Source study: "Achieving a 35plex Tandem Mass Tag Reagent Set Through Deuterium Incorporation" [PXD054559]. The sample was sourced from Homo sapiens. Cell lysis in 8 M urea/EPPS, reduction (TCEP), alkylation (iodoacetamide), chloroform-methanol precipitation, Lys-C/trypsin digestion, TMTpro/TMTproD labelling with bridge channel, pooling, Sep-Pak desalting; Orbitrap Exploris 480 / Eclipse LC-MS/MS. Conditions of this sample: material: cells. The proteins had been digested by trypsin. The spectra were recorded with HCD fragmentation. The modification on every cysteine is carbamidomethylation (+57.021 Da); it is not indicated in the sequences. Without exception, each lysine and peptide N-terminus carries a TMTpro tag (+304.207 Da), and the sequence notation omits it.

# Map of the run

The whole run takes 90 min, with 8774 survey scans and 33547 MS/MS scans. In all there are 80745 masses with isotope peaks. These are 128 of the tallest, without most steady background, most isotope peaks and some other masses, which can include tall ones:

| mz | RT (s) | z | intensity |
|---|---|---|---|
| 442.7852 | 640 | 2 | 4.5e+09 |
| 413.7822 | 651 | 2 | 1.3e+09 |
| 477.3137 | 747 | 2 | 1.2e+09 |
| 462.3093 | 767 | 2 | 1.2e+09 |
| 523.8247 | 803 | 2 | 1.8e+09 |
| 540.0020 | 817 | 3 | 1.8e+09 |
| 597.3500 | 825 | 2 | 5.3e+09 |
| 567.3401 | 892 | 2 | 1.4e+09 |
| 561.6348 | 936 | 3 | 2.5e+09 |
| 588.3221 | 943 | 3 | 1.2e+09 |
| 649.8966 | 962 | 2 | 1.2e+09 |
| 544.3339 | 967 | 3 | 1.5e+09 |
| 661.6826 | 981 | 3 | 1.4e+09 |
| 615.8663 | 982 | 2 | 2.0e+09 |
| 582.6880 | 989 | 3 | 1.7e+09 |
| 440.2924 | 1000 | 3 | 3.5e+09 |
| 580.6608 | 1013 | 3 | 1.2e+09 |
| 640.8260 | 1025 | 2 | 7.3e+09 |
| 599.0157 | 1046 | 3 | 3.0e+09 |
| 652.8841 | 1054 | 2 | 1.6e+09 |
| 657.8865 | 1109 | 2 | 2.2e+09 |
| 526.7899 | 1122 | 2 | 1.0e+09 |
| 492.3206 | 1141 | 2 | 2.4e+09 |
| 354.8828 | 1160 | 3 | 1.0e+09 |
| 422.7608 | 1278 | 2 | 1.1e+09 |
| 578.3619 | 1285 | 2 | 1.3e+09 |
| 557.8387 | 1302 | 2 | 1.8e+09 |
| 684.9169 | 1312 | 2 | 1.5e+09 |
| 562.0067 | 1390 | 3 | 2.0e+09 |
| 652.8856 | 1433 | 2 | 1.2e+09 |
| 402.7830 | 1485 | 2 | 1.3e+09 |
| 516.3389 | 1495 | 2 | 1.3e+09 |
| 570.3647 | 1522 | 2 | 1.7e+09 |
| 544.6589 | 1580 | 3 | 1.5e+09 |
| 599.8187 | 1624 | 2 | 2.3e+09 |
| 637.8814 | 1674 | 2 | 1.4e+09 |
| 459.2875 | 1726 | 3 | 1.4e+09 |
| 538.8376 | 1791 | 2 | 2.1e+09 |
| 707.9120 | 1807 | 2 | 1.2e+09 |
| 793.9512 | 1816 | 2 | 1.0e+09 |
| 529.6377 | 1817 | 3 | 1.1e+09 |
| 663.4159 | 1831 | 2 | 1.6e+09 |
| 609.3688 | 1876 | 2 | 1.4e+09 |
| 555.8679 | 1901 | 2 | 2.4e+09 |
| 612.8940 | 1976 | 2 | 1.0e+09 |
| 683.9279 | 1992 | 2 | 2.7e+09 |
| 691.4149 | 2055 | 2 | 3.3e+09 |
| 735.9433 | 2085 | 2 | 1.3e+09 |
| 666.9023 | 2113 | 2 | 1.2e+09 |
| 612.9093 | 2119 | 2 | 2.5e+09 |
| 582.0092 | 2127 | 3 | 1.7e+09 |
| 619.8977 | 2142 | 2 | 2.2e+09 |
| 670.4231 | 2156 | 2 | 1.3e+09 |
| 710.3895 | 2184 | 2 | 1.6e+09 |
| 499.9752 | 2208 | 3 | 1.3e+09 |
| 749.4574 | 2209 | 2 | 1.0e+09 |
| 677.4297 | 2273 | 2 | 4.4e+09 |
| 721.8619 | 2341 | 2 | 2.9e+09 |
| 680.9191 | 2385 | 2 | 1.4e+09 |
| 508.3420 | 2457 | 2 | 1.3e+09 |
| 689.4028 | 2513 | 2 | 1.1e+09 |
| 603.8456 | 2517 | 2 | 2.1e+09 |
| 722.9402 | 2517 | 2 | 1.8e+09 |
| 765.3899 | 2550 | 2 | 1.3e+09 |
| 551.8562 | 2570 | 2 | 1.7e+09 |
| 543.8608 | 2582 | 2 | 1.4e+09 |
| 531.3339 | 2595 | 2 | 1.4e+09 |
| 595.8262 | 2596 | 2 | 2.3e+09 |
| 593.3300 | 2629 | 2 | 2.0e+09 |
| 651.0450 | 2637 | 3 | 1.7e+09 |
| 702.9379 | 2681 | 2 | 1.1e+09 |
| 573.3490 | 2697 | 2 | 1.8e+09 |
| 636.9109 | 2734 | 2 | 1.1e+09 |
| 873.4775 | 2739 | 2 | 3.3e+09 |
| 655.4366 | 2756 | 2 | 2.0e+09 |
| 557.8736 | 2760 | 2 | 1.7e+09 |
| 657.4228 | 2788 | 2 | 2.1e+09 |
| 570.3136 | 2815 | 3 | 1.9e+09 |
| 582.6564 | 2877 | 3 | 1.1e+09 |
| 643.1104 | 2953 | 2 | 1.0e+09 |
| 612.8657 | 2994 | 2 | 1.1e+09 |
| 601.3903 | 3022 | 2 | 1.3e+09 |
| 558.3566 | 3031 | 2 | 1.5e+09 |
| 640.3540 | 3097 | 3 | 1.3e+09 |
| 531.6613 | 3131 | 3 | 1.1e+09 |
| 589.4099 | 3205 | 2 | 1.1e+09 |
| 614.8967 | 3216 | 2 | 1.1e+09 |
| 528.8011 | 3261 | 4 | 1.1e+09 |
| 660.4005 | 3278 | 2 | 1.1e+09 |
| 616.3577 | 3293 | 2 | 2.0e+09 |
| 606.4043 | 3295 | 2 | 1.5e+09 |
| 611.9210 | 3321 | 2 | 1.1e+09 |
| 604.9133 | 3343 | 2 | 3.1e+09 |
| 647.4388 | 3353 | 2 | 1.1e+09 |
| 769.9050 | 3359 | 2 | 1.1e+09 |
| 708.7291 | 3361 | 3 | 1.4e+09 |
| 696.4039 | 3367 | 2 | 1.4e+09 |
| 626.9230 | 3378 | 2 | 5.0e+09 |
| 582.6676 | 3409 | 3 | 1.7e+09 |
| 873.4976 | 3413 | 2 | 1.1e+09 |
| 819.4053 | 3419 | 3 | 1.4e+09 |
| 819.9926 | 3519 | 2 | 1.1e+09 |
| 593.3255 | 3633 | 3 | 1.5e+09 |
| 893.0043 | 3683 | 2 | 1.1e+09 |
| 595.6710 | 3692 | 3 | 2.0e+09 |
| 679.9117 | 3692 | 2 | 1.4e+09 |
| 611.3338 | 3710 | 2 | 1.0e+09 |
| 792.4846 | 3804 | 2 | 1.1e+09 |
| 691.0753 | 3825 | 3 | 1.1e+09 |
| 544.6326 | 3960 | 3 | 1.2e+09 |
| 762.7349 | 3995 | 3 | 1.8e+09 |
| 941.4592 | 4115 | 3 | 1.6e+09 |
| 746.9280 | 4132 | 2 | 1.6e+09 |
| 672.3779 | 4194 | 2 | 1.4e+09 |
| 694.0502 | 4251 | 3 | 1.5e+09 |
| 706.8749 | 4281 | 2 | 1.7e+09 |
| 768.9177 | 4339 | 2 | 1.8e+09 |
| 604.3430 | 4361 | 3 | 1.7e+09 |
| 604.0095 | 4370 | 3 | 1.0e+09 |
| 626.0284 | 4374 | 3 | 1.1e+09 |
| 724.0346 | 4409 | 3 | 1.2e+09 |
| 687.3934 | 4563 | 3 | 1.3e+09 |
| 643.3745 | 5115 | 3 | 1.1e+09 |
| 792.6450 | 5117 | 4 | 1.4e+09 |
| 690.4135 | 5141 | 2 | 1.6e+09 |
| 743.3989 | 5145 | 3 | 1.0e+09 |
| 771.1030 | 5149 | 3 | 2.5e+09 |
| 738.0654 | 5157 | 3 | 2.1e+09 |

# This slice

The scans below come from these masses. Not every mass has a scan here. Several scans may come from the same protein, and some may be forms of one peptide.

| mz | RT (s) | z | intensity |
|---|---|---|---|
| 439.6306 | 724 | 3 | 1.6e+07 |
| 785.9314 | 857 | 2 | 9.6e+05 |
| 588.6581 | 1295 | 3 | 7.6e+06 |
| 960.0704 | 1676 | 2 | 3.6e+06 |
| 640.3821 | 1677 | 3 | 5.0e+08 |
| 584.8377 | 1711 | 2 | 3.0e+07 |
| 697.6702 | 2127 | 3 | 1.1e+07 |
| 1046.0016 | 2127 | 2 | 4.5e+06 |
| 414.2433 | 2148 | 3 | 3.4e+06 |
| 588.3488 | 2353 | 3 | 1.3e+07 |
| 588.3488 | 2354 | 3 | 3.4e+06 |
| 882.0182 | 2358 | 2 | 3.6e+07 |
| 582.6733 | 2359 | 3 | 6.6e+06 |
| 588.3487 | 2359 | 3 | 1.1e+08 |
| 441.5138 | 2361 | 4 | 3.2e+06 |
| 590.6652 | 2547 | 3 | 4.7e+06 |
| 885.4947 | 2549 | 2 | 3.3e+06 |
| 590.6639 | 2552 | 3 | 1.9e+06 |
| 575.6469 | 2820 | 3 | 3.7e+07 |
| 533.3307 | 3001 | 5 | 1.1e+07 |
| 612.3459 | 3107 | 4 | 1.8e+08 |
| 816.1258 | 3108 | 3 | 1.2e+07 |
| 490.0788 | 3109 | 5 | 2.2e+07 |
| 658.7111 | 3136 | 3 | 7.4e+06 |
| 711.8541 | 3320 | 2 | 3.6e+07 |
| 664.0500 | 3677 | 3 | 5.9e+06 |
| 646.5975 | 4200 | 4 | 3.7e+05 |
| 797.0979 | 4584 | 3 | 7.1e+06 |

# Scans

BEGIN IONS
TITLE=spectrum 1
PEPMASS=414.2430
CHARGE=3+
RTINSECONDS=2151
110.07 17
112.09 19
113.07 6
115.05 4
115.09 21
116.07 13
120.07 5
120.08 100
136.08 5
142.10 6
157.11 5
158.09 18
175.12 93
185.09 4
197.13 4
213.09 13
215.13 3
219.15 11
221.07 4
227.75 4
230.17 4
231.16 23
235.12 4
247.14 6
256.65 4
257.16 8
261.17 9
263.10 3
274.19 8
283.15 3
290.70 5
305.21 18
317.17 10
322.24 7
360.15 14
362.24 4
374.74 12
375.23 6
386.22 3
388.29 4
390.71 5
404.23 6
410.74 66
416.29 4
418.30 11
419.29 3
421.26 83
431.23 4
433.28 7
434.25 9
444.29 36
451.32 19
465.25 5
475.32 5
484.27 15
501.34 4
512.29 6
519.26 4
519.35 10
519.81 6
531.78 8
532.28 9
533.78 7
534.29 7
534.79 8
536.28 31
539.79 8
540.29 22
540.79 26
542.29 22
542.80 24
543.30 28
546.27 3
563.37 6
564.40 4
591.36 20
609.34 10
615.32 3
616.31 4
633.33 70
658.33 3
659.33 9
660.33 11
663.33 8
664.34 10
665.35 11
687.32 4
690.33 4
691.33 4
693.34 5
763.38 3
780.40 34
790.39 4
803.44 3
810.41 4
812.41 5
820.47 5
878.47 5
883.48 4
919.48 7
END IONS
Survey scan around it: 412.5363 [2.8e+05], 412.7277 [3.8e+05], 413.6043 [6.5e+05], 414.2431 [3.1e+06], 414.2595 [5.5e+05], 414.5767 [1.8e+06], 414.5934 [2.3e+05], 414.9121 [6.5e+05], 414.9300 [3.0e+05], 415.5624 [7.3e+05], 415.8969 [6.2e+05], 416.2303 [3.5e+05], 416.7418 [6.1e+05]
What each peak is: 175.12 (y1 +R), 274.19 (y2 +V), 421.26 (y3 +F), 536.28 (y4 +D), 633.33 (y5 +P), 317.17 (y5^2), 780.40 (y6 +F), 390.71 (y6^2), 231.16 (b1^2 +R), 820.47 (b4 +FPD), 410.74 (b4^2), 484.27 (b5^2 +F), 157.11 (y1-18), 158.09 (y1-17), 257.16 (y2-17), 404.23 (y3-17), 519.26 (y4-17), 615.32 (y5-18), 616.31 (y5-17), 763.38 (y6-17), 591.36 (b2-17), 803.44 (b4-17), 185.09 (int(PD-28)), 213.09 (int(PD)), 219.15 (int(FV-28)), 247.14 (int(FV)), 263.10 (int(DF)), 360.15 (int(FPD)), 112.09 (Imm-R-17), 120.08 (Imm-F), 305.21 (intact tag)
Candidate: RFPDFVR
Match probability: 0.99

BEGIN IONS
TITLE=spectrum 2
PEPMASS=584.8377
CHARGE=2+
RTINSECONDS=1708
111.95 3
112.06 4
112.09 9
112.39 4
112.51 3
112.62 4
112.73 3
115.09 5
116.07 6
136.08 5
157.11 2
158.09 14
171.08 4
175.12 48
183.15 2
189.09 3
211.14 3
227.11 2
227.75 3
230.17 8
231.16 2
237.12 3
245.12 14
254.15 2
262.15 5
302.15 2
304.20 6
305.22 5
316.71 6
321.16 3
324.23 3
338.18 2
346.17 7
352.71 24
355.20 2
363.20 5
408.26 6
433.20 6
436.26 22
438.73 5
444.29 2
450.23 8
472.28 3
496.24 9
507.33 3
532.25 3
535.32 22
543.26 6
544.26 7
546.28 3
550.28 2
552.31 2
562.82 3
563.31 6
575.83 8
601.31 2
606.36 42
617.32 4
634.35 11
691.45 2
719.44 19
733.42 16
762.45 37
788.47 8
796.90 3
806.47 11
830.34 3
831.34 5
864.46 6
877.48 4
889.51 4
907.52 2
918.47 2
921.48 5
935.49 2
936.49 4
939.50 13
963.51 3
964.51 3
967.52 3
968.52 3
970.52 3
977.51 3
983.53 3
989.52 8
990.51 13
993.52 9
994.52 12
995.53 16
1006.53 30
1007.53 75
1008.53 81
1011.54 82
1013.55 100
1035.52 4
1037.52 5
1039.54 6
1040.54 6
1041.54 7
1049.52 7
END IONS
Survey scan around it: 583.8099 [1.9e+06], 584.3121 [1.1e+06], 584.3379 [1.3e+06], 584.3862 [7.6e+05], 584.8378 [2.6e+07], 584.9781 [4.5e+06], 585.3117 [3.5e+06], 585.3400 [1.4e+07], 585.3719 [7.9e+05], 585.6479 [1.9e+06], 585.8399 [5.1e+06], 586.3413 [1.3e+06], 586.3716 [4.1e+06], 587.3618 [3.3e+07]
What each peak is: 175.12 (y1 +R), 262.15 (y2 +S), 363.20 (y3 +T), 450.23 (y4 +S), 563.31 (y5 +L), 634.35 (y6 +A), 733.42 (y7 +V), 436.26 (b1 +M), 535.32 (b2 +V), 606.36 (b3 +A), 719.44 (b4 +L), 806.47 (b5 +S), 907.52 (b6 +T), 157.11 (y1-18), 158.09 (y1-17), 245.12 (y2-17), 346.17 (y3-17), 433.20 (y4-17), 546.28 (y5-17), 617.32 (y6-17), 788.47 (b5-18), 889.51 (b6-18), 408.26 (a1), 507.33 (a2), 691.45 (a4), 575.83 (parent-18^2), 112.09 (Imm-R-17), 305.22 (intact tag)
Candidate: MVALSTSR
Match probability: 0.99

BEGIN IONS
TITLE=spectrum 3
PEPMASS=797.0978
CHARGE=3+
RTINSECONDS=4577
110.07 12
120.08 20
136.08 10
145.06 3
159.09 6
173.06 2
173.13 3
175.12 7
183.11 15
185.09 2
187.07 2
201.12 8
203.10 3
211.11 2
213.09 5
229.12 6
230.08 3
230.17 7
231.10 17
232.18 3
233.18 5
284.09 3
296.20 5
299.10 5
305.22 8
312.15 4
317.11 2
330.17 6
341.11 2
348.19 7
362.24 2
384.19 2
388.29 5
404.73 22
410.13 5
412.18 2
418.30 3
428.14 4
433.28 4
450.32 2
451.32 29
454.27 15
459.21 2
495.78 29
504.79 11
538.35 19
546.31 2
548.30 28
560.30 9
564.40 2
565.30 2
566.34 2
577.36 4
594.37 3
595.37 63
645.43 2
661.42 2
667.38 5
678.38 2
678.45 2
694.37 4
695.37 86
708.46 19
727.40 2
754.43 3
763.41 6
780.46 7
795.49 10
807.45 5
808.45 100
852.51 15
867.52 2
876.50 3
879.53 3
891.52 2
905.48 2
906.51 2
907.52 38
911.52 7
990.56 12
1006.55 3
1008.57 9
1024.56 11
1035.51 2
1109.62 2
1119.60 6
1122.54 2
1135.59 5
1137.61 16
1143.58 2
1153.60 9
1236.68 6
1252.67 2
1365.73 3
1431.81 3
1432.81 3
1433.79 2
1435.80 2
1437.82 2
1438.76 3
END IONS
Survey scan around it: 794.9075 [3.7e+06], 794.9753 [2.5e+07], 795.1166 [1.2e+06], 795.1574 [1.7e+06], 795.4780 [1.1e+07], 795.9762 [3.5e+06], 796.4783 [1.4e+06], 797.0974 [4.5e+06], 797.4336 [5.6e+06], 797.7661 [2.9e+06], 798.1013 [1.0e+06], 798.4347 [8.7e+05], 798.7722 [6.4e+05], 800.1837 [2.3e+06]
What each peak is: 451.32 (y1 +K), 538.35 (y2 +S), 595.37 (y3 +G), 708.46 (y4 +L), 795.49 (y5 +S), 852.51 (y6 +G), 1024.56 (y8 +N(+0.98)G), 1153.60 (y9 +E), 1252.67 (y10 +V), 362.24 (b1 +G), 433.28 (b2 +A), 548.30 (b3 +D), 695.37 (b4 +F), 808.45 (b5 +L), 907.52 (b6 +V), 1008.57 (b7 +T), 1137.61 (b8 +E), 1236.68 (b9 +V), 1365.73 (b10 +E), 577.36 (y3-18), 891.52 (y7-18), 1006.55 (y8-18), 1135.59 (y9-18), 990.56 (b7-18), 1119.60 (b8-18), 667.38 (a4), 780.46 (a5), 879.53 (a6), 1109.62 (a8), 145.06 (int(GS)), 173.06 (int(N(+0.98)G)), 173.13 (int(VT-28)), 183.11 (int(VT-18)), 187.07 (int(AD)), 201.12 (int(VT)), 203.10 (int(TE-28)), 211.11 (int(EV-18)), 213.09 (int(TE-18)), 229.12 (int(EV)), 230.08 (int(N(+0.98)GG)), 231.10 (int(TE)), 312.15 (int(VTE-18)), 317.11 (int(N(+0.98)GGS)), 330.17 (int(VTE)), 459.21 (int(TEVE)), 120.08 (Imm-F), 305.22 (intact tag)
Candidate: GADFLVTEVEN(+0.98)GGSLGSK
Match probability: 0.99

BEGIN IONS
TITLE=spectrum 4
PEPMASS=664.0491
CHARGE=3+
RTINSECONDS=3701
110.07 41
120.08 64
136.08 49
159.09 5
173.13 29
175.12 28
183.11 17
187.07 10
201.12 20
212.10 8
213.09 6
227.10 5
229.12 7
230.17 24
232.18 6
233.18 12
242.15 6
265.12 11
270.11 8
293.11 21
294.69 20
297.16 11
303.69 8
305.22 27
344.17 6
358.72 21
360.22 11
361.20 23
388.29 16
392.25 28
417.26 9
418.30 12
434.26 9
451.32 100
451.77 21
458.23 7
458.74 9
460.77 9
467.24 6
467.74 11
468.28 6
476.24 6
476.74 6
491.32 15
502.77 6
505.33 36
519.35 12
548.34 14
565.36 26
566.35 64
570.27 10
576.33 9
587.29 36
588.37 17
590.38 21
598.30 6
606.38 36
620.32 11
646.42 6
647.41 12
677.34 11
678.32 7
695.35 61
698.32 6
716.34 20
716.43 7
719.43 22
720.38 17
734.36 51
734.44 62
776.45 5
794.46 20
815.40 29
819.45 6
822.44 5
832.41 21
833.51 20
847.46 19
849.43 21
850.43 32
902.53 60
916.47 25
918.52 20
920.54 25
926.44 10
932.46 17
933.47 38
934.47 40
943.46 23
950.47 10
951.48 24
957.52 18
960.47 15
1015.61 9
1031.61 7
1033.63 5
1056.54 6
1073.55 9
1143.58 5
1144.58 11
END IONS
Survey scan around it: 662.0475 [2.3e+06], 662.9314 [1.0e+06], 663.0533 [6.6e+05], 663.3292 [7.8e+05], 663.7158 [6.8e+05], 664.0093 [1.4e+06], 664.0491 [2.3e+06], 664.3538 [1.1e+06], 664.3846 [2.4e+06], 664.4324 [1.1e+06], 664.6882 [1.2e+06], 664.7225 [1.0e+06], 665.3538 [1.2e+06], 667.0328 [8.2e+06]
What each peak is: 451.32 (y1 +K), 566.35 (y2 +D), 794.46 (y4 +EV), 957.52 (y5 +Y), 392.25 (b1 +S), 505.33 (b2 +I), 606.38 (b3 +T), 734.44 (b4 +Q), 833.51 (b5 +V), 920.54 (b6 +S), 1033.63 (b7 +I), 548.34 (y2-18), 647.41 (y3-18), 776.45 (y4-18), 588.37 (b3-18), 716.43 (b4-18), 902.53 (b6-18), 1015.61 (b7-18), 136.08 (Imm-Y), 305.22 (intact tag)
Candidate: SITQVSIYEVDK
Match probability: 0.99

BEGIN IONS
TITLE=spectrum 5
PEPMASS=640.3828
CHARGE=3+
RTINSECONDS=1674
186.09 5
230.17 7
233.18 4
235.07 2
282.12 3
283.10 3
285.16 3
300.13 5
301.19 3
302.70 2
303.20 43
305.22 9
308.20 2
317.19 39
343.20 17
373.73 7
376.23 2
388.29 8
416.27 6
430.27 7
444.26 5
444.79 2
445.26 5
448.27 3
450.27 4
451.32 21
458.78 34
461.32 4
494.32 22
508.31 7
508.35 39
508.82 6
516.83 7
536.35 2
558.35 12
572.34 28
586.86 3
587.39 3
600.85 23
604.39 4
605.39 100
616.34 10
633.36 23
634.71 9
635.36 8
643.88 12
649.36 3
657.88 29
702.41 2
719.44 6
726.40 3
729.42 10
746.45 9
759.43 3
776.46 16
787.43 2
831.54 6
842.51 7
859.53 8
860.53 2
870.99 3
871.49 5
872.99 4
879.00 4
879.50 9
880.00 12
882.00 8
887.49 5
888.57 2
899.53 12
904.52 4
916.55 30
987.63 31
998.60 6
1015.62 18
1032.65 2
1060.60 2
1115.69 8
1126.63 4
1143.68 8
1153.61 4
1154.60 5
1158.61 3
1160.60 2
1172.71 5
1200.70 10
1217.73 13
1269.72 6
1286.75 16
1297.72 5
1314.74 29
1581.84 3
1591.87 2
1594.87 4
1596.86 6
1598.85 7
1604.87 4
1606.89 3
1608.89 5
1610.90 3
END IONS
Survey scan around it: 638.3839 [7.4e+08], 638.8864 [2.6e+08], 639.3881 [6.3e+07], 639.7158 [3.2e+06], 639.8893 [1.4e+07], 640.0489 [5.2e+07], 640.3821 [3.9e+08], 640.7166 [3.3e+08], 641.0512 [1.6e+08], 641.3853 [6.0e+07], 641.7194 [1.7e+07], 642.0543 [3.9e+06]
What each peak is: 451.32 (y1 +K), 605.39 (y3 +PG), 303.20 (y3^2), 719.44 (y4 +N), 776.46 (y5 +G), 904.52 (y6 +Q), 1060.60 (y8 +GV), 461.32 (b1 +R), 633.36 (b3 +GD), 317.19 (b3^2), 746.45 (b4 +I), 373.73 (b4^2), 859.53 (b5 +I), 430.27 (b5^2), 916.55 (b6 +G), 458.78 (b6^2), 1015.62 (b7 +V), 1143.68 (b8 +Q), 572.34 (b8^2), 1200.70 (b9 +G), 600.85 (b9^2), 1314.74 (b10 +N), 657.88 (b10^2), 587.39 (y3-18), 702.41 (y4-17), 759.43 (y5-17), 887.49 (y6-17), 616.34 (b3-17), 729.42 (b4-17), 842.51 (b5-17), 899.53 (b6-17), 998.60 (b7-17), 1297.72 (b10-17), 649.36 (b10-17^2), 726.40 (b12-17^2), 831.54 (a5), 987.63 (a7), 1115.69 (a8), 1172.71 (a9), 1286.75 (a10), 634.71 (parent-17^3), 186.09 (int(QG)), 285.16 (int(GVQ)), 300.13 (int(QGN)), 305.22 (intact tag)
Candidate: RGDIIGVQGNPGK
Match probability: 0.99

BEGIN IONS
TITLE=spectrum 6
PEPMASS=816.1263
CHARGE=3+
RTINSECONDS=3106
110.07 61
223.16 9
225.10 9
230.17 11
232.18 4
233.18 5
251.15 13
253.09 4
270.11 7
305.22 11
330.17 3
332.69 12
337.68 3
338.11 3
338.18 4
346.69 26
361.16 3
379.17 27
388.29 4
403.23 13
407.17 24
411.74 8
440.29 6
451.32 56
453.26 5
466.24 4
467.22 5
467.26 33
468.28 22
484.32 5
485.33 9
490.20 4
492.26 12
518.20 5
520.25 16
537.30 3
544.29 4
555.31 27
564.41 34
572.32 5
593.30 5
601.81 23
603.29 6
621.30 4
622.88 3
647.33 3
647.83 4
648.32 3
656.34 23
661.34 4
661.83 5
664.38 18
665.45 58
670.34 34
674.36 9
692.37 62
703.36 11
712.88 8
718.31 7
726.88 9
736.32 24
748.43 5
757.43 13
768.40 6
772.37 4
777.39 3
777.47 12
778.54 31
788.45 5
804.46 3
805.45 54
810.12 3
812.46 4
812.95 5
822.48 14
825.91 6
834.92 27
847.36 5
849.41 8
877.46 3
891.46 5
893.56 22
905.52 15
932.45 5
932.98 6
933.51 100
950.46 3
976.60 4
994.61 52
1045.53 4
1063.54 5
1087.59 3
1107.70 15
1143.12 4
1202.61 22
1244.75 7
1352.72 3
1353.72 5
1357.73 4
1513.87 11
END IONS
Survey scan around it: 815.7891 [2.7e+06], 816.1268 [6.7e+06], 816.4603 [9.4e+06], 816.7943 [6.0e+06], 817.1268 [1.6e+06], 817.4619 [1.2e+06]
What each peak is: 451.32 (y1 +K), 564.41 (y2 +L), 665.45 (y3 +T), 778.54 (y4 +I), 893.56 (y5 +D), 994.61 (y6 +T), 1107.70 (y7 +L), 1244.75 (y8 +H), 622.88 (y8^2), 1513.87 (y11 +PGD), 757.43 (y11^2), 468.28 (b1 +Y), 555.31 (b2 +S), 692.37 (b3 +H), 346.69 (b3^2), 805.45 (b4 +L), 403.23 (b4^2), 933.51 (b5 +Q), 467.26 (b5^2), 1087.59 (b7 +PG), 544.29 (b7^2), 1202.61 (b8 +D), 601.81 (b8^2), 670.34 (b9^2 +H), 726.88 (b10^2 +L), 834.92 (b12^2 +TD), 891.46 (b13^2 +I), 976.60 (y6-18), 748.43 (y11-18^2), 812.46 (y12-18^2), 812.95 (y12-17^2), 537.30 (b2-18), 674.36 (b3-18), 337.68 (b3-18^2), 593.30 (b8-17^2), 661.34 (b9-18^2), 661.83 (b9-17^2), 768.40 (b11-18^2), 825.91 (b12-18^2), 932.98 (b14-18^2), 440.29 (a1), 664.38 (a3), 905.52 (a5), 810.12 (parent-18^3), 223.16 (int(HL-28)), 225.10 (int(SH)), 251.15 (int(HL)), 253.09 (int(DH)), 270.11 (int(PGD)), 330.17 (int(LTD)), 338.18 (int(SHL)), 407.17 (int(PGDH)), 466.24 (int(SHLQ)), 467.22 (int(DHLT)), 520.25 (int(PGDHL)), 621.30 (int(PGDHLT)), 110.07 (Imm-H), 305.22 (intact tag)
Candidate: YSHLQPGDHLTDITLK
Match probability: 0.99

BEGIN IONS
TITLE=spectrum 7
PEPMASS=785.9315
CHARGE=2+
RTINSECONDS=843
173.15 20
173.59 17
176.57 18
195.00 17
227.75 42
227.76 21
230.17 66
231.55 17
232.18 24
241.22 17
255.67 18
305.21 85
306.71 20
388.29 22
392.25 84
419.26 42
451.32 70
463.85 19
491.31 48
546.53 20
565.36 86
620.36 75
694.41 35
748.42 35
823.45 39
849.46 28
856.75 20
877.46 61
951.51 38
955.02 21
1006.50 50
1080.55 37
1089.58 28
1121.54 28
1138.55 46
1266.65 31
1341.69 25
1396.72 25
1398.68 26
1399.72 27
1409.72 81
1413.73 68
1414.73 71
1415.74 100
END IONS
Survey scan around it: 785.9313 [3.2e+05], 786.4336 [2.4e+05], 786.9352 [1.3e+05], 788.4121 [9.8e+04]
What each peak is: 451.32 (y1 +K), 565.36 (y2 +N), 694.41 (y3 +E), 823.45 (y4 +E), 951.51 (y5 +Q), 1080.55 (y6 +E), 392.25 (b1 +S), 491.31 (b2 +V), 620.36 (b3 +E), 748.42 (b4 +Q), 877.46 (b5 +E), 1006.50 (b6 +E), 849.46 (a5), 305.21 (intact tag)
Candidate: SVEQEENK
Match probability: 0.99

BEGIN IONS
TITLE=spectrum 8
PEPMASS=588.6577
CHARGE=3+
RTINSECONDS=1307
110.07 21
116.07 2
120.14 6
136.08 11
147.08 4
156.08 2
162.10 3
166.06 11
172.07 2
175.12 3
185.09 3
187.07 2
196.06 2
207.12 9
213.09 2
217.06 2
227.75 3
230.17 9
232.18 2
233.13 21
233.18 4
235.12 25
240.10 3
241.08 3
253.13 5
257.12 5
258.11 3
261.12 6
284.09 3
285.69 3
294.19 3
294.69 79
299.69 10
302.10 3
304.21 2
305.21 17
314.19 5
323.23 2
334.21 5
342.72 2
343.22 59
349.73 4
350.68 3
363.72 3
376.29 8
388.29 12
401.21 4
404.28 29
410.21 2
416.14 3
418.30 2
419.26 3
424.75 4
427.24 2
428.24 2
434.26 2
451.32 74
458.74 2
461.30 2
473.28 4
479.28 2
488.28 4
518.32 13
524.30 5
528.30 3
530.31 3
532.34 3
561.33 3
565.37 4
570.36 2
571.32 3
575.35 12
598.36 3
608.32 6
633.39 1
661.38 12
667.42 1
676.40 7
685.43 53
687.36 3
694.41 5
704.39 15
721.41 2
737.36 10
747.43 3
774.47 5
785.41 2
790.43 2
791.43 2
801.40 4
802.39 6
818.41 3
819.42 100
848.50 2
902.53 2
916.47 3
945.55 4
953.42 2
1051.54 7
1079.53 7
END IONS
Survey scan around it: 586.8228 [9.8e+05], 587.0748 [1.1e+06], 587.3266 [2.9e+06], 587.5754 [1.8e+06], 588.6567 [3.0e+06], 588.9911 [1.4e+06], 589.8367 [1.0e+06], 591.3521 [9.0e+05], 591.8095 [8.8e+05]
What each peak is: 451.32 (y1 +K), 294.69 (y2^2 +H), 685.43 (y3 +P), 343.22 (y3^2), 848.50 (y4 +Y), 424.75 (y4^2), 945.55 (y5 +P), 473.28 (y5^2), 404.28 (b1 +V), 518.32 (b2 +N), 575.35 (b3 +G), 704.39 (b4 +E), 819.42 (b5 +D), 916.47 (b6 +P), 1079.53 (b7 +Y), 570.36 (y2-18), 667.42 (y3-18), 687.36 (b4-17), 801.40 (b5-18), 802.39 (b5-17), 376.29 (a1), 676.40 (a4), 1051.54 (a7), 172.07 (int(NG)), 185.09 (int(DP-28)), 187.07 (int(GE)), 207.12 (int(PH-28)), 213.09 (int(DP)), 233.13 (int(PY-28)), 235.12 (int(PH)), 261.12 (int(PY)), 284.09 (int(GED-18)), 302.10 (int(GED)), 416.14 (int(NGED)), 110.07 (Imm-H), 136.08 (Imm-Y), 305.21 (intact tag)
Candidate: VNGEDPYPHK
Match probability: 0.99

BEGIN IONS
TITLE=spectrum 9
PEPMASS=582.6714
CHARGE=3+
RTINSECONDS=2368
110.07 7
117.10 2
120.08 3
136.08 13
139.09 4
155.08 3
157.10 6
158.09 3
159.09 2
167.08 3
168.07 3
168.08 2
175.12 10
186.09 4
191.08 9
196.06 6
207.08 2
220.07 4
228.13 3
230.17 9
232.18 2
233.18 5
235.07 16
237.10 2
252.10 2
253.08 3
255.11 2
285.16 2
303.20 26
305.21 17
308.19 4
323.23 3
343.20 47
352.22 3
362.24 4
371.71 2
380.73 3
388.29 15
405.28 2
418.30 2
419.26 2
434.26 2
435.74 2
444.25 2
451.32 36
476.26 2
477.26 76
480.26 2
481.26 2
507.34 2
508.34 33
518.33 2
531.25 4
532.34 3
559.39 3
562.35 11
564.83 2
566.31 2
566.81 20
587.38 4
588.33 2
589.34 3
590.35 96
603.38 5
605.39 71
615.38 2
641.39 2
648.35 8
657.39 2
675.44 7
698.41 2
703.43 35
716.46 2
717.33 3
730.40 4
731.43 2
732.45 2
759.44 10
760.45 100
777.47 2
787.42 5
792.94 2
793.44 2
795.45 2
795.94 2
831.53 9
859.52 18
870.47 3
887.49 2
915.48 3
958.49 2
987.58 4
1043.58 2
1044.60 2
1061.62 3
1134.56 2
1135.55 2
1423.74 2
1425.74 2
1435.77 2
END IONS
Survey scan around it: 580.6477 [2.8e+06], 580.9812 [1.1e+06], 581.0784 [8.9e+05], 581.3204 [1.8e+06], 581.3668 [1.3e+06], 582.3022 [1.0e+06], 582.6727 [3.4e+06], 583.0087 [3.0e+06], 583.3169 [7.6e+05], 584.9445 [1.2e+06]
Against scan 5, the neutral mass is about 173.13 Da lighter. The peaks in common include scan 5's y1, y3 and y3^2.
What each peak is: 451.32 (y1 +K), 508.34 (y2 +G), 605.39 (y3 +P), 303.20 (y3^2), 759.44 (y5 +GN(-17.03)), 887.49 (y6 +Q), 444.25 (y6^2), 1043.58 (y8 +GV), 362.24 (b1 +G), 477.26 (b2 +D), 590.35 (b3 +I), 703.43 (b4 +I), 760.45 (b5 +G), 859.52 (b6 +V), 987.58 (b7 +Q), 1044.60 (b8 +G), 587.38 (y3-18), 343.20 (y4-17^2), 371.71 (y5-17^2), 870.47 (y6-17), 435.74 (y6-17^2), 562.35 (a3), 675.44 (a4), 831.53 (a6), 155.08 (int(PG)), 157.10 (int(GV)), 158.09 (int(QG-28)), 186.09 (int(QG)), 228.13 (int(VQ)), 252.10 (int(GN(-17.03)P)), 285.16 (int(GVQ)), 305.21 (intact tag)
Candidate: GDIIGVQGN(-17.03)PGK
Match probability: 0.90

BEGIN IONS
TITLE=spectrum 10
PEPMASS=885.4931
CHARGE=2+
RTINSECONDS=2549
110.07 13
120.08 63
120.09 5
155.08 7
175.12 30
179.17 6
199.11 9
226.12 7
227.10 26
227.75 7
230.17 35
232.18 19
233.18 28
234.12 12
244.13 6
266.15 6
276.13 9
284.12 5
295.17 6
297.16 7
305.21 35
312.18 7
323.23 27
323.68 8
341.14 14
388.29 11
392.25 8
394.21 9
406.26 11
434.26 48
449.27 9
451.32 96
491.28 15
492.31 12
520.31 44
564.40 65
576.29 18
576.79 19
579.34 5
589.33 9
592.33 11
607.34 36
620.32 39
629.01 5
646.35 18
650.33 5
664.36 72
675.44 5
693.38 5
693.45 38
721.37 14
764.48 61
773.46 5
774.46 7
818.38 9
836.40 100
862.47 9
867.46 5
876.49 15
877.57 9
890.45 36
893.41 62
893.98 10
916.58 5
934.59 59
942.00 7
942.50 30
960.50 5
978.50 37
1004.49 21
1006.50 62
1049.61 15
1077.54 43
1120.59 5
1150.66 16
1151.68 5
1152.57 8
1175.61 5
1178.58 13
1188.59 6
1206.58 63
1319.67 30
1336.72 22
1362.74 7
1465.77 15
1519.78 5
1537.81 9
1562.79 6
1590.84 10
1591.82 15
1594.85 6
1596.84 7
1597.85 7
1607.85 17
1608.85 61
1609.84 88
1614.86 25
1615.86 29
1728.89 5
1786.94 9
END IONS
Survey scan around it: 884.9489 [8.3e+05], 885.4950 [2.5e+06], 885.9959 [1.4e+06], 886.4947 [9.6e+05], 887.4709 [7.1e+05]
What each peak is: 451.32 (y1 +K), 564.40 (y2 +L), 693.45 (y3 +E), 764.48 (y4 +A), 877.57 (y5 +I), 934.59 (y6 +G), 1049.61 (y7 +D), 1150.66 (y8 +T), 1336.72 (y10 +GE), 434.26 (b1 +E), 491.28 (b2 +G), 620.32 (b3 +E), 721.37 (b4 +T), 836.40 (b5 +D), 893.41 (b6 +G), 1006.50 (b7 +I), 1077.54 (b8 +A), 1206.58 (b9 +E), 1319.67 (b10 +L), 675.44 (y3-18), 916.58 (y6-18), 818.38 (b5-18), 406.26 (a1), 592.33 (a3), 693.38 (a4), 978.50 (a7), 1178.58 (a9), 876.49 (parent-18^2), 305.21 (intact tag)
Candidate: EGETDGIAELK
Match probability: 0.99

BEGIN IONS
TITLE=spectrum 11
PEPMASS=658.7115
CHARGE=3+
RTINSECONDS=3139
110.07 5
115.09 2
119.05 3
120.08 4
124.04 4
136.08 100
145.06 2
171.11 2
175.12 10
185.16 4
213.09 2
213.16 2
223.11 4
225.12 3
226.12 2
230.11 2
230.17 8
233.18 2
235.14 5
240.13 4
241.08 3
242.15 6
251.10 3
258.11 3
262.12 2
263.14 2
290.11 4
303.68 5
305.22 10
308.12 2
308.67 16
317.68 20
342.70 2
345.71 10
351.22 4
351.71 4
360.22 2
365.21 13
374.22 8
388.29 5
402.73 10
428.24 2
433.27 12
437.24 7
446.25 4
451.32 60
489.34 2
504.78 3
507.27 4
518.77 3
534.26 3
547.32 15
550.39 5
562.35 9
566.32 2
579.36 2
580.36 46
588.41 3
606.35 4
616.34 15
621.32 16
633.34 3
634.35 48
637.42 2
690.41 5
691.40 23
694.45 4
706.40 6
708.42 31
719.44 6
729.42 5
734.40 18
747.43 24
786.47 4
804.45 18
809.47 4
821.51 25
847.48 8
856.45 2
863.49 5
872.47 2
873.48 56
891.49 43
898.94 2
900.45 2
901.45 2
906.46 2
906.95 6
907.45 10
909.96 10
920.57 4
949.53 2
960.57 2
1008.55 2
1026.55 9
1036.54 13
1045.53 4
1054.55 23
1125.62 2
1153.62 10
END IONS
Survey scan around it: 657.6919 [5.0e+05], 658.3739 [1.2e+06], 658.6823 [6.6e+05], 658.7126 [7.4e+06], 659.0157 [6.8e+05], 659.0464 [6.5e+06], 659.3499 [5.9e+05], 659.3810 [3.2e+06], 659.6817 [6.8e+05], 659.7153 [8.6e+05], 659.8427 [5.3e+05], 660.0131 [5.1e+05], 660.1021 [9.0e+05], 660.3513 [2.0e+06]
What each peak is: 451.32 (y1 +K), 580.36 (y2 +E), 708.42 (y3 +Q), 821.51 (y4 +L), 920.57 (y5 +V), 433.27 (b1 +Q), 547.32 (b2 +N), 634.35 (b3 +S), 747.43 (b4 +I), 804.45 (b5 +G), 891.49 (b6 +S), 1054.55 (b7 +Y), 1153.62 (b8 +V), 562.35 (y2-18), 690.41 (y3-18), 691.40 (y3-17), 345.71 (y3-18^2), 616.34 (b3-18), 729.42 (b4-18), 873.48 (b6-18), 1036.54 (b7-18), 606.35 (a3), 719.44 (a4), 863.49 (a6), 1026.55 (a7), 1125.62 (a8), 145.06 (int(GS)), 171.11 (int(IG)), 185.16 (int(VL-28)), 213.16 (int(VL)), 223.11 (int(SY-28)), 230.11 (int(QE-28)), 235.14 (int(YV-28)), 242.15 (int(LQ)), 251.10 (int(SY)), 258.11 (int(QE)), 263.14 (int(YV)), 290.11 (int(GSY-18)), 308.12 (int(GSY)), 136.08 (Imm-Y), 305.22 (intact tag)
Candidate: QNSIGSYVLQEK
Match probability: 0.99

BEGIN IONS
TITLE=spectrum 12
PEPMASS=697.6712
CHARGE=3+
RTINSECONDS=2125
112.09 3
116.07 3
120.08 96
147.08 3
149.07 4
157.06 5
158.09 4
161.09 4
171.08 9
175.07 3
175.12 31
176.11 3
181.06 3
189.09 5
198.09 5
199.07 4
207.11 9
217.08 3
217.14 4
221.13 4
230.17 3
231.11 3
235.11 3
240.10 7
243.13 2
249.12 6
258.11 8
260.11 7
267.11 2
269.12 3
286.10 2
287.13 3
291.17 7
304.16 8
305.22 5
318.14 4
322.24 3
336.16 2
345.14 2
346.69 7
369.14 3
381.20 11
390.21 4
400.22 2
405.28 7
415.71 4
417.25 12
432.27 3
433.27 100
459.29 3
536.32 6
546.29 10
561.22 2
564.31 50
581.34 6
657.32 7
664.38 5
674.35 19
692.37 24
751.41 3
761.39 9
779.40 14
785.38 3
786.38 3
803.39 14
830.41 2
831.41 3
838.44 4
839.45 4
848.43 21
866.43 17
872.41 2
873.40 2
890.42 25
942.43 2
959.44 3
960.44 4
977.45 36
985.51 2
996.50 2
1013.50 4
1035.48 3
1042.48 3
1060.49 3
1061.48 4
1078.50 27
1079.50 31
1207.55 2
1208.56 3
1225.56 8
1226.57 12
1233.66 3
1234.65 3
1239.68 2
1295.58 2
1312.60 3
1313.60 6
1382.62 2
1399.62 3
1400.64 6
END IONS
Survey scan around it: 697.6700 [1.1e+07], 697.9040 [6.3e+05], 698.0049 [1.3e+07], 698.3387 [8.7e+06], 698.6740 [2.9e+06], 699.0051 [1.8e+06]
What each peak is: 175.12 (y1 +R), 304.16 (y2 +E), 417.25 (y3 +L), 546.29 (y4 +E), 674.35 (y5 +Q), 803.39 (y6 +E), 890.42 (y7 +S), 977.45 (y8 +S), 1078.50 (y9 +T), 1225.56 (y10 +F), 1312.60 (y11 +S), 1399.62 (y12 +S), 433.27 (b1 +Q), 564.31 (b2 +M), 692.37 (b3 +Q), 779.40 (b4 +S), 866.43 (b5 +S), 1013.50 (b6 +F), 158.09 (y1-17), 287.13 (y2-17), 400.22 (y3-17), 657.32 (y5-17), 785.38 (y6-18), 872.41 (y7-18), 959.44 (y8-18), 1060.49 (y9-18), 1207.55 (y10-18), 1295.58 (y11-17), 761.39 (b4-18), 848.43 (b5-18), 1400.64 (b10-17), 405.28 (a1), 536.32 (a2), 664.38 (a3), 751.41 (a4), 838.44 (a5), 985.51 (a6), 147.08 (int(SS-28)), 157.06 (int(SS-18)), 161.09 (int(TS-28)), 171.08 (int(TS-18)), 175.07 (int(SS)), 189.09 (int(TS)), 199.07 (int(SE-18)), 207.11 (int(SF-28)), 217.08 (int(SE)), 221.13 (int(FT-28)), 231.11 (int(FT-18)), 235.11 (int(SF)), 240.10 (int(EQ-18)), 243.13 (int(EL)), 249.12 (int(FT)), 258.11 (int(EQ)), 260.11 (int(MQ)), 318.14 (int(SFT-18)), 336.16 (int(SFT)), 345.14 (int(SEQ)), 112.09 (Imm-R-17), 120.08 (Imm-F), 305.22 (intact tag), 839.45 (a5 isotope), 873.40 (y7-18 isotope), 1079.50 (y9 isotope)
Candidate: QMQSSFTSSEQELER
Match probability: 0.99

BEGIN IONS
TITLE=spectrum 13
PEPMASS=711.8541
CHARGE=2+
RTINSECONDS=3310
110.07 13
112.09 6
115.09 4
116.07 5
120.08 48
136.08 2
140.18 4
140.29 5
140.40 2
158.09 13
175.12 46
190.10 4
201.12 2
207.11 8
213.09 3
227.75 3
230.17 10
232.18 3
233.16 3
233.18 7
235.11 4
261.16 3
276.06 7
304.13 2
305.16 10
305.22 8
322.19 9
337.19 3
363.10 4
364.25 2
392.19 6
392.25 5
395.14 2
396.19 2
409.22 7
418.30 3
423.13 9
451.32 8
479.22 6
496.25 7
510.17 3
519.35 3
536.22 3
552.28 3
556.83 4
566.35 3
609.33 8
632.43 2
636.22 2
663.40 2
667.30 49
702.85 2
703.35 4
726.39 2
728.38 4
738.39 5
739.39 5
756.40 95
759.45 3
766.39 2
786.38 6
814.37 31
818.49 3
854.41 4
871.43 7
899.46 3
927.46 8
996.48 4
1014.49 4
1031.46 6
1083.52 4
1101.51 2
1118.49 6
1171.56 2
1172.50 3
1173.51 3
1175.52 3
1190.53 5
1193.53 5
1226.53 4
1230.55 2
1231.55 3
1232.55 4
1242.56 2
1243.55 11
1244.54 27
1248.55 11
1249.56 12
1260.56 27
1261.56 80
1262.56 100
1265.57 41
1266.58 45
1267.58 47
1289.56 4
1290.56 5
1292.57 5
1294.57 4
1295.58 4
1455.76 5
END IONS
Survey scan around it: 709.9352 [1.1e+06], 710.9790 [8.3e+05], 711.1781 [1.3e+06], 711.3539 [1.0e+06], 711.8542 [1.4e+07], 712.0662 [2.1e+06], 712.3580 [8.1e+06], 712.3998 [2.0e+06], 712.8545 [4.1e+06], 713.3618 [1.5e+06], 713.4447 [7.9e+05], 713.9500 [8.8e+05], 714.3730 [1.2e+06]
What each peak is: 175.12 (y1 +R), 322.19 (y2 +F), 409.22 (y3 +S), 496.25 (y4 +S), 609.33 (y5 +L), 756.40 (y6 +F), 871.43 (y7 +D), 1031.46 (y8 +C), 392.25 (b1 +S), 552.28 (b2 +C), 667.30 (b3 +D), 814.37 (b4 +F), 927.46 (b5 +L), 1014.49 (b6 +S), 1101.51 (b7 +S), 158.09 (y1-17), 305.16 (y2-17), 392.19 (y3-17), 479.22 (y4-17), 738.39 (y6-18), 854.41 (y7-17), 996.48 (b6-18), 1083.52 (b7-18), 364.25 (a1), 786.38 (a4), 899.46 (a5), 702.85 (parent-18^2), 703.35 (parent-17^2), 423.13 (int(CDF)), 536.22 (int(CDFL)), 112.09 (Imm-R-17), 120.08 (Imm-F), 305.22 (intact tag)
Candidate: SCDFLSSFR
Match probability: 0.99

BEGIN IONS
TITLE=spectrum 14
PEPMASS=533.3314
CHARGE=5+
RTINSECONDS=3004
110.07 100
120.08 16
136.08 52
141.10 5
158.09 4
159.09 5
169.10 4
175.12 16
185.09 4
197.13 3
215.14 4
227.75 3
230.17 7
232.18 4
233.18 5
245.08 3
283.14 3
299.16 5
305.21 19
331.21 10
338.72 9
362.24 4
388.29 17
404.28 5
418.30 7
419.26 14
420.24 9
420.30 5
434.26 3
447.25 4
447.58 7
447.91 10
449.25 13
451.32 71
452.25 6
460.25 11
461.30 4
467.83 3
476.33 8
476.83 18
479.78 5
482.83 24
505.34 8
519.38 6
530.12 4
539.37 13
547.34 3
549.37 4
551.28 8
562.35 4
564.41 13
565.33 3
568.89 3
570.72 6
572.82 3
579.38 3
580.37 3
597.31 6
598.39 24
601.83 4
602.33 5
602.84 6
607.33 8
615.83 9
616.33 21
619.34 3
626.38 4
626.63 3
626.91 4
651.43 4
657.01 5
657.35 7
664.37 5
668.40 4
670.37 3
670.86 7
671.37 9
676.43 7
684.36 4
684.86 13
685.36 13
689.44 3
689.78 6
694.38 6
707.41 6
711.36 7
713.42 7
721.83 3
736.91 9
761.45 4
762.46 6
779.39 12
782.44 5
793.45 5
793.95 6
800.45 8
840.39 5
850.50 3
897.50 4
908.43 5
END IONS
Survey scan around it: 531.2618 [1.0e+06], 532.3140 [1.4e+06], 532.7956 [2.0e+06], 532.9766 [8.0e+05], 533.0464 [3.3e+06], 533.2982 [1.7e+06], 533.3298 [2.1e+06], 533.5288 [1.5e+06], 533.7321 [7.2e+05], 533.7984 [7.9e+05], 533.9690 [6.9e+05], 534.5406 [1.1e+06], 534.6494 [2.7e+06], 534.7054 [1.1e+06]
What each peak is: 175.12 (y1 +R), 331.21 (y3 +GV), 460.25 (y4 +E), 597.31 (y5 +H), 299.16 (y5^2), 711.36 (y6 +N), 840.39 (y7 +E), 736.91 (y10^2 +SKI), 793.45 (y11^2 +I), 419.26 (b1 +N), 482.83 (b3^2 +IK), 539.37 (b4^2 +I), 570.72 (b7^3 +ISK), 651.43 (b9^3 +IE), 689.44 (b10^3 +N), 158.09 (y1-17), 110.07 (Imm-H), 305.21 (intact tag), 689.78 (b10^3 isotope), 793.95 (y11^2 isotope)
Candidate: NIKIISKIENHEGVR
Match probability: 0.99

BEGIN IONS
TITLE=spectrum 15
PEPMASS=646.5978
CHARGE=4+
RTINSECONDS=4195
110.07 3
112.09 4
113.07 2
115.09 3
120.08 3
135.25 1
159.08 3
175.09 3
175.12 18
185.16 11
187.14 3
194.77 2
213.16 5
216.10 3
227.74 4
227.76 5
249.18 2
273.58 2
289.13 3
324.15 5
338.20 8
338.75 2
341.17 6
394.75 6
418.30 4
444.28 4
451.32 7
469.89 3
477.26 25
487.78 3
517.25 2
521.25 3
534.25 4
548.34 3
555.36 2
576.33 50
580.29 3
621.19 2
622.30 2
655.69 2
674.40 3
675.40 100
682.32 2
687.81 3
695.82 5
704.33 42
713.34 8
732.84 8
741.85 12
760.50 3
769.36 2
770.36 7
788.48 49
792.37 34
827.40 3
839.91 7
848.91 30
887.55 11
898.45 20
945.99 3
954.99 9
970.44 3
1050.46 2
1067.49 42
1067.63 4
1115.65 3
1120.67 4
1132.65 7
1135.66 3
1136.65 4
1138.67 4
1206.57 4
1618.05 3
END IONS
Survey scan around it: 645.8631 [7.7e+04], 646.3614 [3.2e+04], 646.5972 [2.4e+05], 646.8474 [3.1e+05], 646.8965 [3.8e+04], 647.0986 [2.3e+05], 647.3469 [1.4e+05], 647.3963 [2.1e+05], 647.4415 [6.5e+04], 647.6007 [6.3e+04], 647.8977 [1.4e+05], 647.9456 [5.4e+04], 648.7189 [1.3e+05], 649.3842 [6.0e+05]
What each peak is: 175.12 (y1 +R), 521.25 (y4 +NTM), 622.30 (y5 +T), 769.36 (y6 +F), 970.44 (y9 +GSG), 1067.49 (y10 +P), 534.25 (y10^2), 713.34 (y12^2 +W(+15.99)R), 741.85 (y13^2 +G), 792.37 (y14^2 +T), 848.91 (y15^2 +L), 898.45 (y16^2 +V), 954.99 (y17^2 +I), 477.26 (b2 +GD), 576.33 (b3 +V), 675.40 (b4 +V), 788.48 (b5 +I), 887.55 (b6 +V), 289.13 (y2-17), 1050.46 (y10-17), 1206.57 (y11-17), 704.33 (y12-18^2), 732.84 (y13-18^2), 839.91 (y15-18^2), 945.99 (y17-18^2), 548.34 (a3), 159.08 (int(TG)), 185.16 (int(VI-28)), 213.16 (int(VI)), 216.10 (int(TN)), 112.09 (Imm-R-17), 120.08 (Imm-F)
Candidate: GDVVIVLTGW(+15.99)RPGSGFTNTMR
Match probability: 0.99

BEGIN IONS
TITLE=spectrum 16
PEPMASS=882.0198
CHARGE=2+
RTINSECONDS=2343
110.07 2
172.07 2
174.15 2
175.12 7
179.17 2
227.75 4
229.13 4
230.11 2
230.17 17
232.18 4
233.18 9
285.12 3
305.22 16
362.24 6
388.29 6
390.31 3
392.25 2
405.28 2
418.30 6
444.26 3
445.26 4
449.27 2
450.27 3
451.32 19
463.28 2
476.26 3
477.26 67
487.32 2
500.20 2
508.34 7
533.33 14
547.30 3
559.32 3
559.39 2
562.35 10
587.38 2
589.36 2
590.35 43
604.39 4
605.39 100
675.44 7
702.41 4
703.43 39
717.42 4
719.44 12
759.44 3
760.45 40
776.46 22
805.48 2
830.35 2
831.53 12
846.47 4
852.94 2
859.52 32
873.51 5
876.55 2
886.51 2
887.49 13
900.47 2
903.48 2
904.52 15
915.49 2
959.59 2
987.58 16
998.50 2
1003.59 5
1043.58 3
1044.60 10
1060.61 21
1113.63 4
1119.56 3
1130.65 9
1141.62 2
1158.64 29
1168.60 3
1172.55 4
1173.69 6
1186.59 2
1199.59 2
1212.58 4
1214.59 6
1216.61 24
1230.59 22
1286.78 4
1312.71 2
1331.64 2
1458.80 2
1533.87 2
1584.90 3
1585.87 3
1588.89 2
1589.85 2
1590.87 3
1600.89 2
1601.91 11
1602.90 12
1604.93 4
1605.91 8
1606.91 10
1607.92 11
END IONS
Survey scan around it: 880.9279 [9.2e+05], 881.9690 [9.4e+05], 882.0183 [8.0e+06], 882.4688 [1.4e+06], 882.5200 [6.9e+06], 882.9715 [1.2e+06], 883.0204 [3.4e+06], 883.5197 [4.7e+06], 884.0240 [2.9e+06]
Compared with scan 9, this peptide measures about 17.03 Da heavier. Shared peaks include scan 9's b4, b5, b6, b7, b8, y1, y2 and y3. Moved by the same mass: that scan's y5 to 776.46, y6 to 904.52, y8 to 1060.61.
What each peak is: 451.32 (y1 +K), 508.34 (y2 +G), 605.39 (y3 +P), 719.44 (y4 +N), 776.46 (y5 +G), 904.52 (y6 +Q), 1003.59 (y7 +V), 1060.61 (y8 +G), 1173.69 (y9 +I), 1286.78 (y10 +I), 362.24 (b1 +G), 477.26 (b2 +D), 590.35 (b3 +I), 703.43 (b4 +I), 760.45 (b5 +G), 859.52 (b6 +V), 987.58 (b7 +Q), 1044.60 (b8 +G), 1158.64 (b9 +N), 1312.71 (b11 +PG), 587.38 (y3-18), 702.41 (y4-17), 887.49 (y6-17), 1043.58 (y8-17), 1141.62 (b9-17), 449.27 (a2), 562.35 (a3), 675.44 (a4), 831.53 (a6), 959.59 (a7), 1130.65 (a9), 873.51 (parent-17^2), 172.07 (int(GN)), 305.22 (intact tag)
Candidate: GDIIGVQGNPGK
Match probability: 0.99

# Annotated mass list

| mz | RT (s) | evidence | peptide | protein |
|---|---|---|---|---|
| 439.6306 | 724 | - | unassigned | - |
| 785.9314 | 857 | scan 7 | SVEQEENK | KTN1 |
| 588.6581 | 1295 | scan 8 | VNGEDPYPHK | KARS1 |
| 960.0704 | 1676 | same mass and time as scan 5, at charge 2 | RGDIIGVQGNPGK | KARS1 |
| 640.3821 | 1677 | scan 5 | RGDIIGVQGNPGK | KARS1 |
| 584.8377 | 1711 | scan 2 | MVALSTSR | QTRT1 |
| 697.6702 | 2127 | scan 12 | QMQSSFTSSEQELER | KTN1 |
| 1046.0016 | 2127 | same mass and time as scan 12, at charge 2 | QMQSSFTSSEQELER | KTN1 |
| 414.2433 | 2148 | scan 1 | RFPDFVR | QTRT1 |
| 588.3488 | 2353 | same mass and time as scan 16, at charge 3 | GDIIGVQGNPGK | KARS1 |
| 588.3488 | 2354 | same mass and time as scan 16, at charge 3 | GDIIGVQGNPGK | KARS1 |
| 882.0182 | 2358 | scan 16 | GDIIGVQGNPGK | KARS1 |
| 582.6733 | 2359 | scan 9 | GDIIGVQGN(-17.03)PGK | KARS1 |
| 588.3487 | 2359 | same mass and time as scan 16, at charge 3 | GDIIGVQGNPGK | KARS1 |
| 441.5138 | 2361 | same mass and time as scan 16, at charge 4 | GDIIGVQGNPGK | KARS1 |
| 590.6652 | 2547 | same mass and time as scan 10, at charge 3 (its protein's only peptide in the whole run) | EGETDGIAELK | ELAC1 (rests on one peptide) |
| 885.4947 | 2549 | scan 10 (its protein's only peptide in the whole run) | EGETDGIAELK | ELAC1 (rests on one peptide) |
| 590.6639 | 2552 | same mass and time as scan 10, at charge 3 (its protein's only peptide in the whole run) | EGETDGIAELK | ELAC1 (rests on one peptide) |
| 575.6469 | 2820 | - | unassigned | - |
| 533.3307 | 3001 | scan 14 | NIKIISKIENHEGVR | PKM |
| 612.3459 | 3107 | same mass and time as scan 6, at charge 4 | YSHLQPGDHLTDITLK | KARS1 |
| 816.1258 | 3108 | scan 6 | YSHLQPGDHLTDITLK | KARS1 |
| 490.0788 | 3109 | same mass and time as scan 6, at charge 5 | YSHLQPGDHLTDITLK | KARS1 |
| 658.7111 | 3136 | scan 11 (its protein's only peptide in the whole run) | QNSIGSYVLQEK | ZZZ3 (rests on one peptide) |
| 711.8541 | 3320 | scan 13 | SCDFLSSFR | SERPINB6 |
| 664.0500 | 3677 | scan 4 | SITQVSIYEVDK | ARPC1A |
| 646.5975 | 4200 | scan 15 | GDVVIVLTGW(+15.99)RPGSGFTNTMR | PKM |
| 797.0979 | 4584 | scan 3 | GADFLVTEVEN(+0.98)GGSLGSK | PKM |

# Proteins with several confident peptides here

- Scans 1 and 2: 2 peptides of Queuine tRNA-ribosyltransferase catalytic subunit 1 (QTRT1, Q9BXR0). These scans cover residues 242-249 and 368-374 of its 403 residues.
- Scans 3, 14 and 15: 3 peptides of Pyruvate kinase PKM (PKM, P14618). These scans cover residues 189-206, 264-278 and 506-526 of its 531 residues.
- Scans 5, 6, 8, 9 and 16: 4 peptides of Lysine--tRNA ligase (KARS1, Q15046). These scans cover residues 89-98, 112-127 and 178-190 of its 597 residues.
- Scans 7 and 12: 2 peptides of Kinectin (KTN1, Q86UP2). These scans cover residues 1156-1163 and 1177-1191 of its 1357 residues.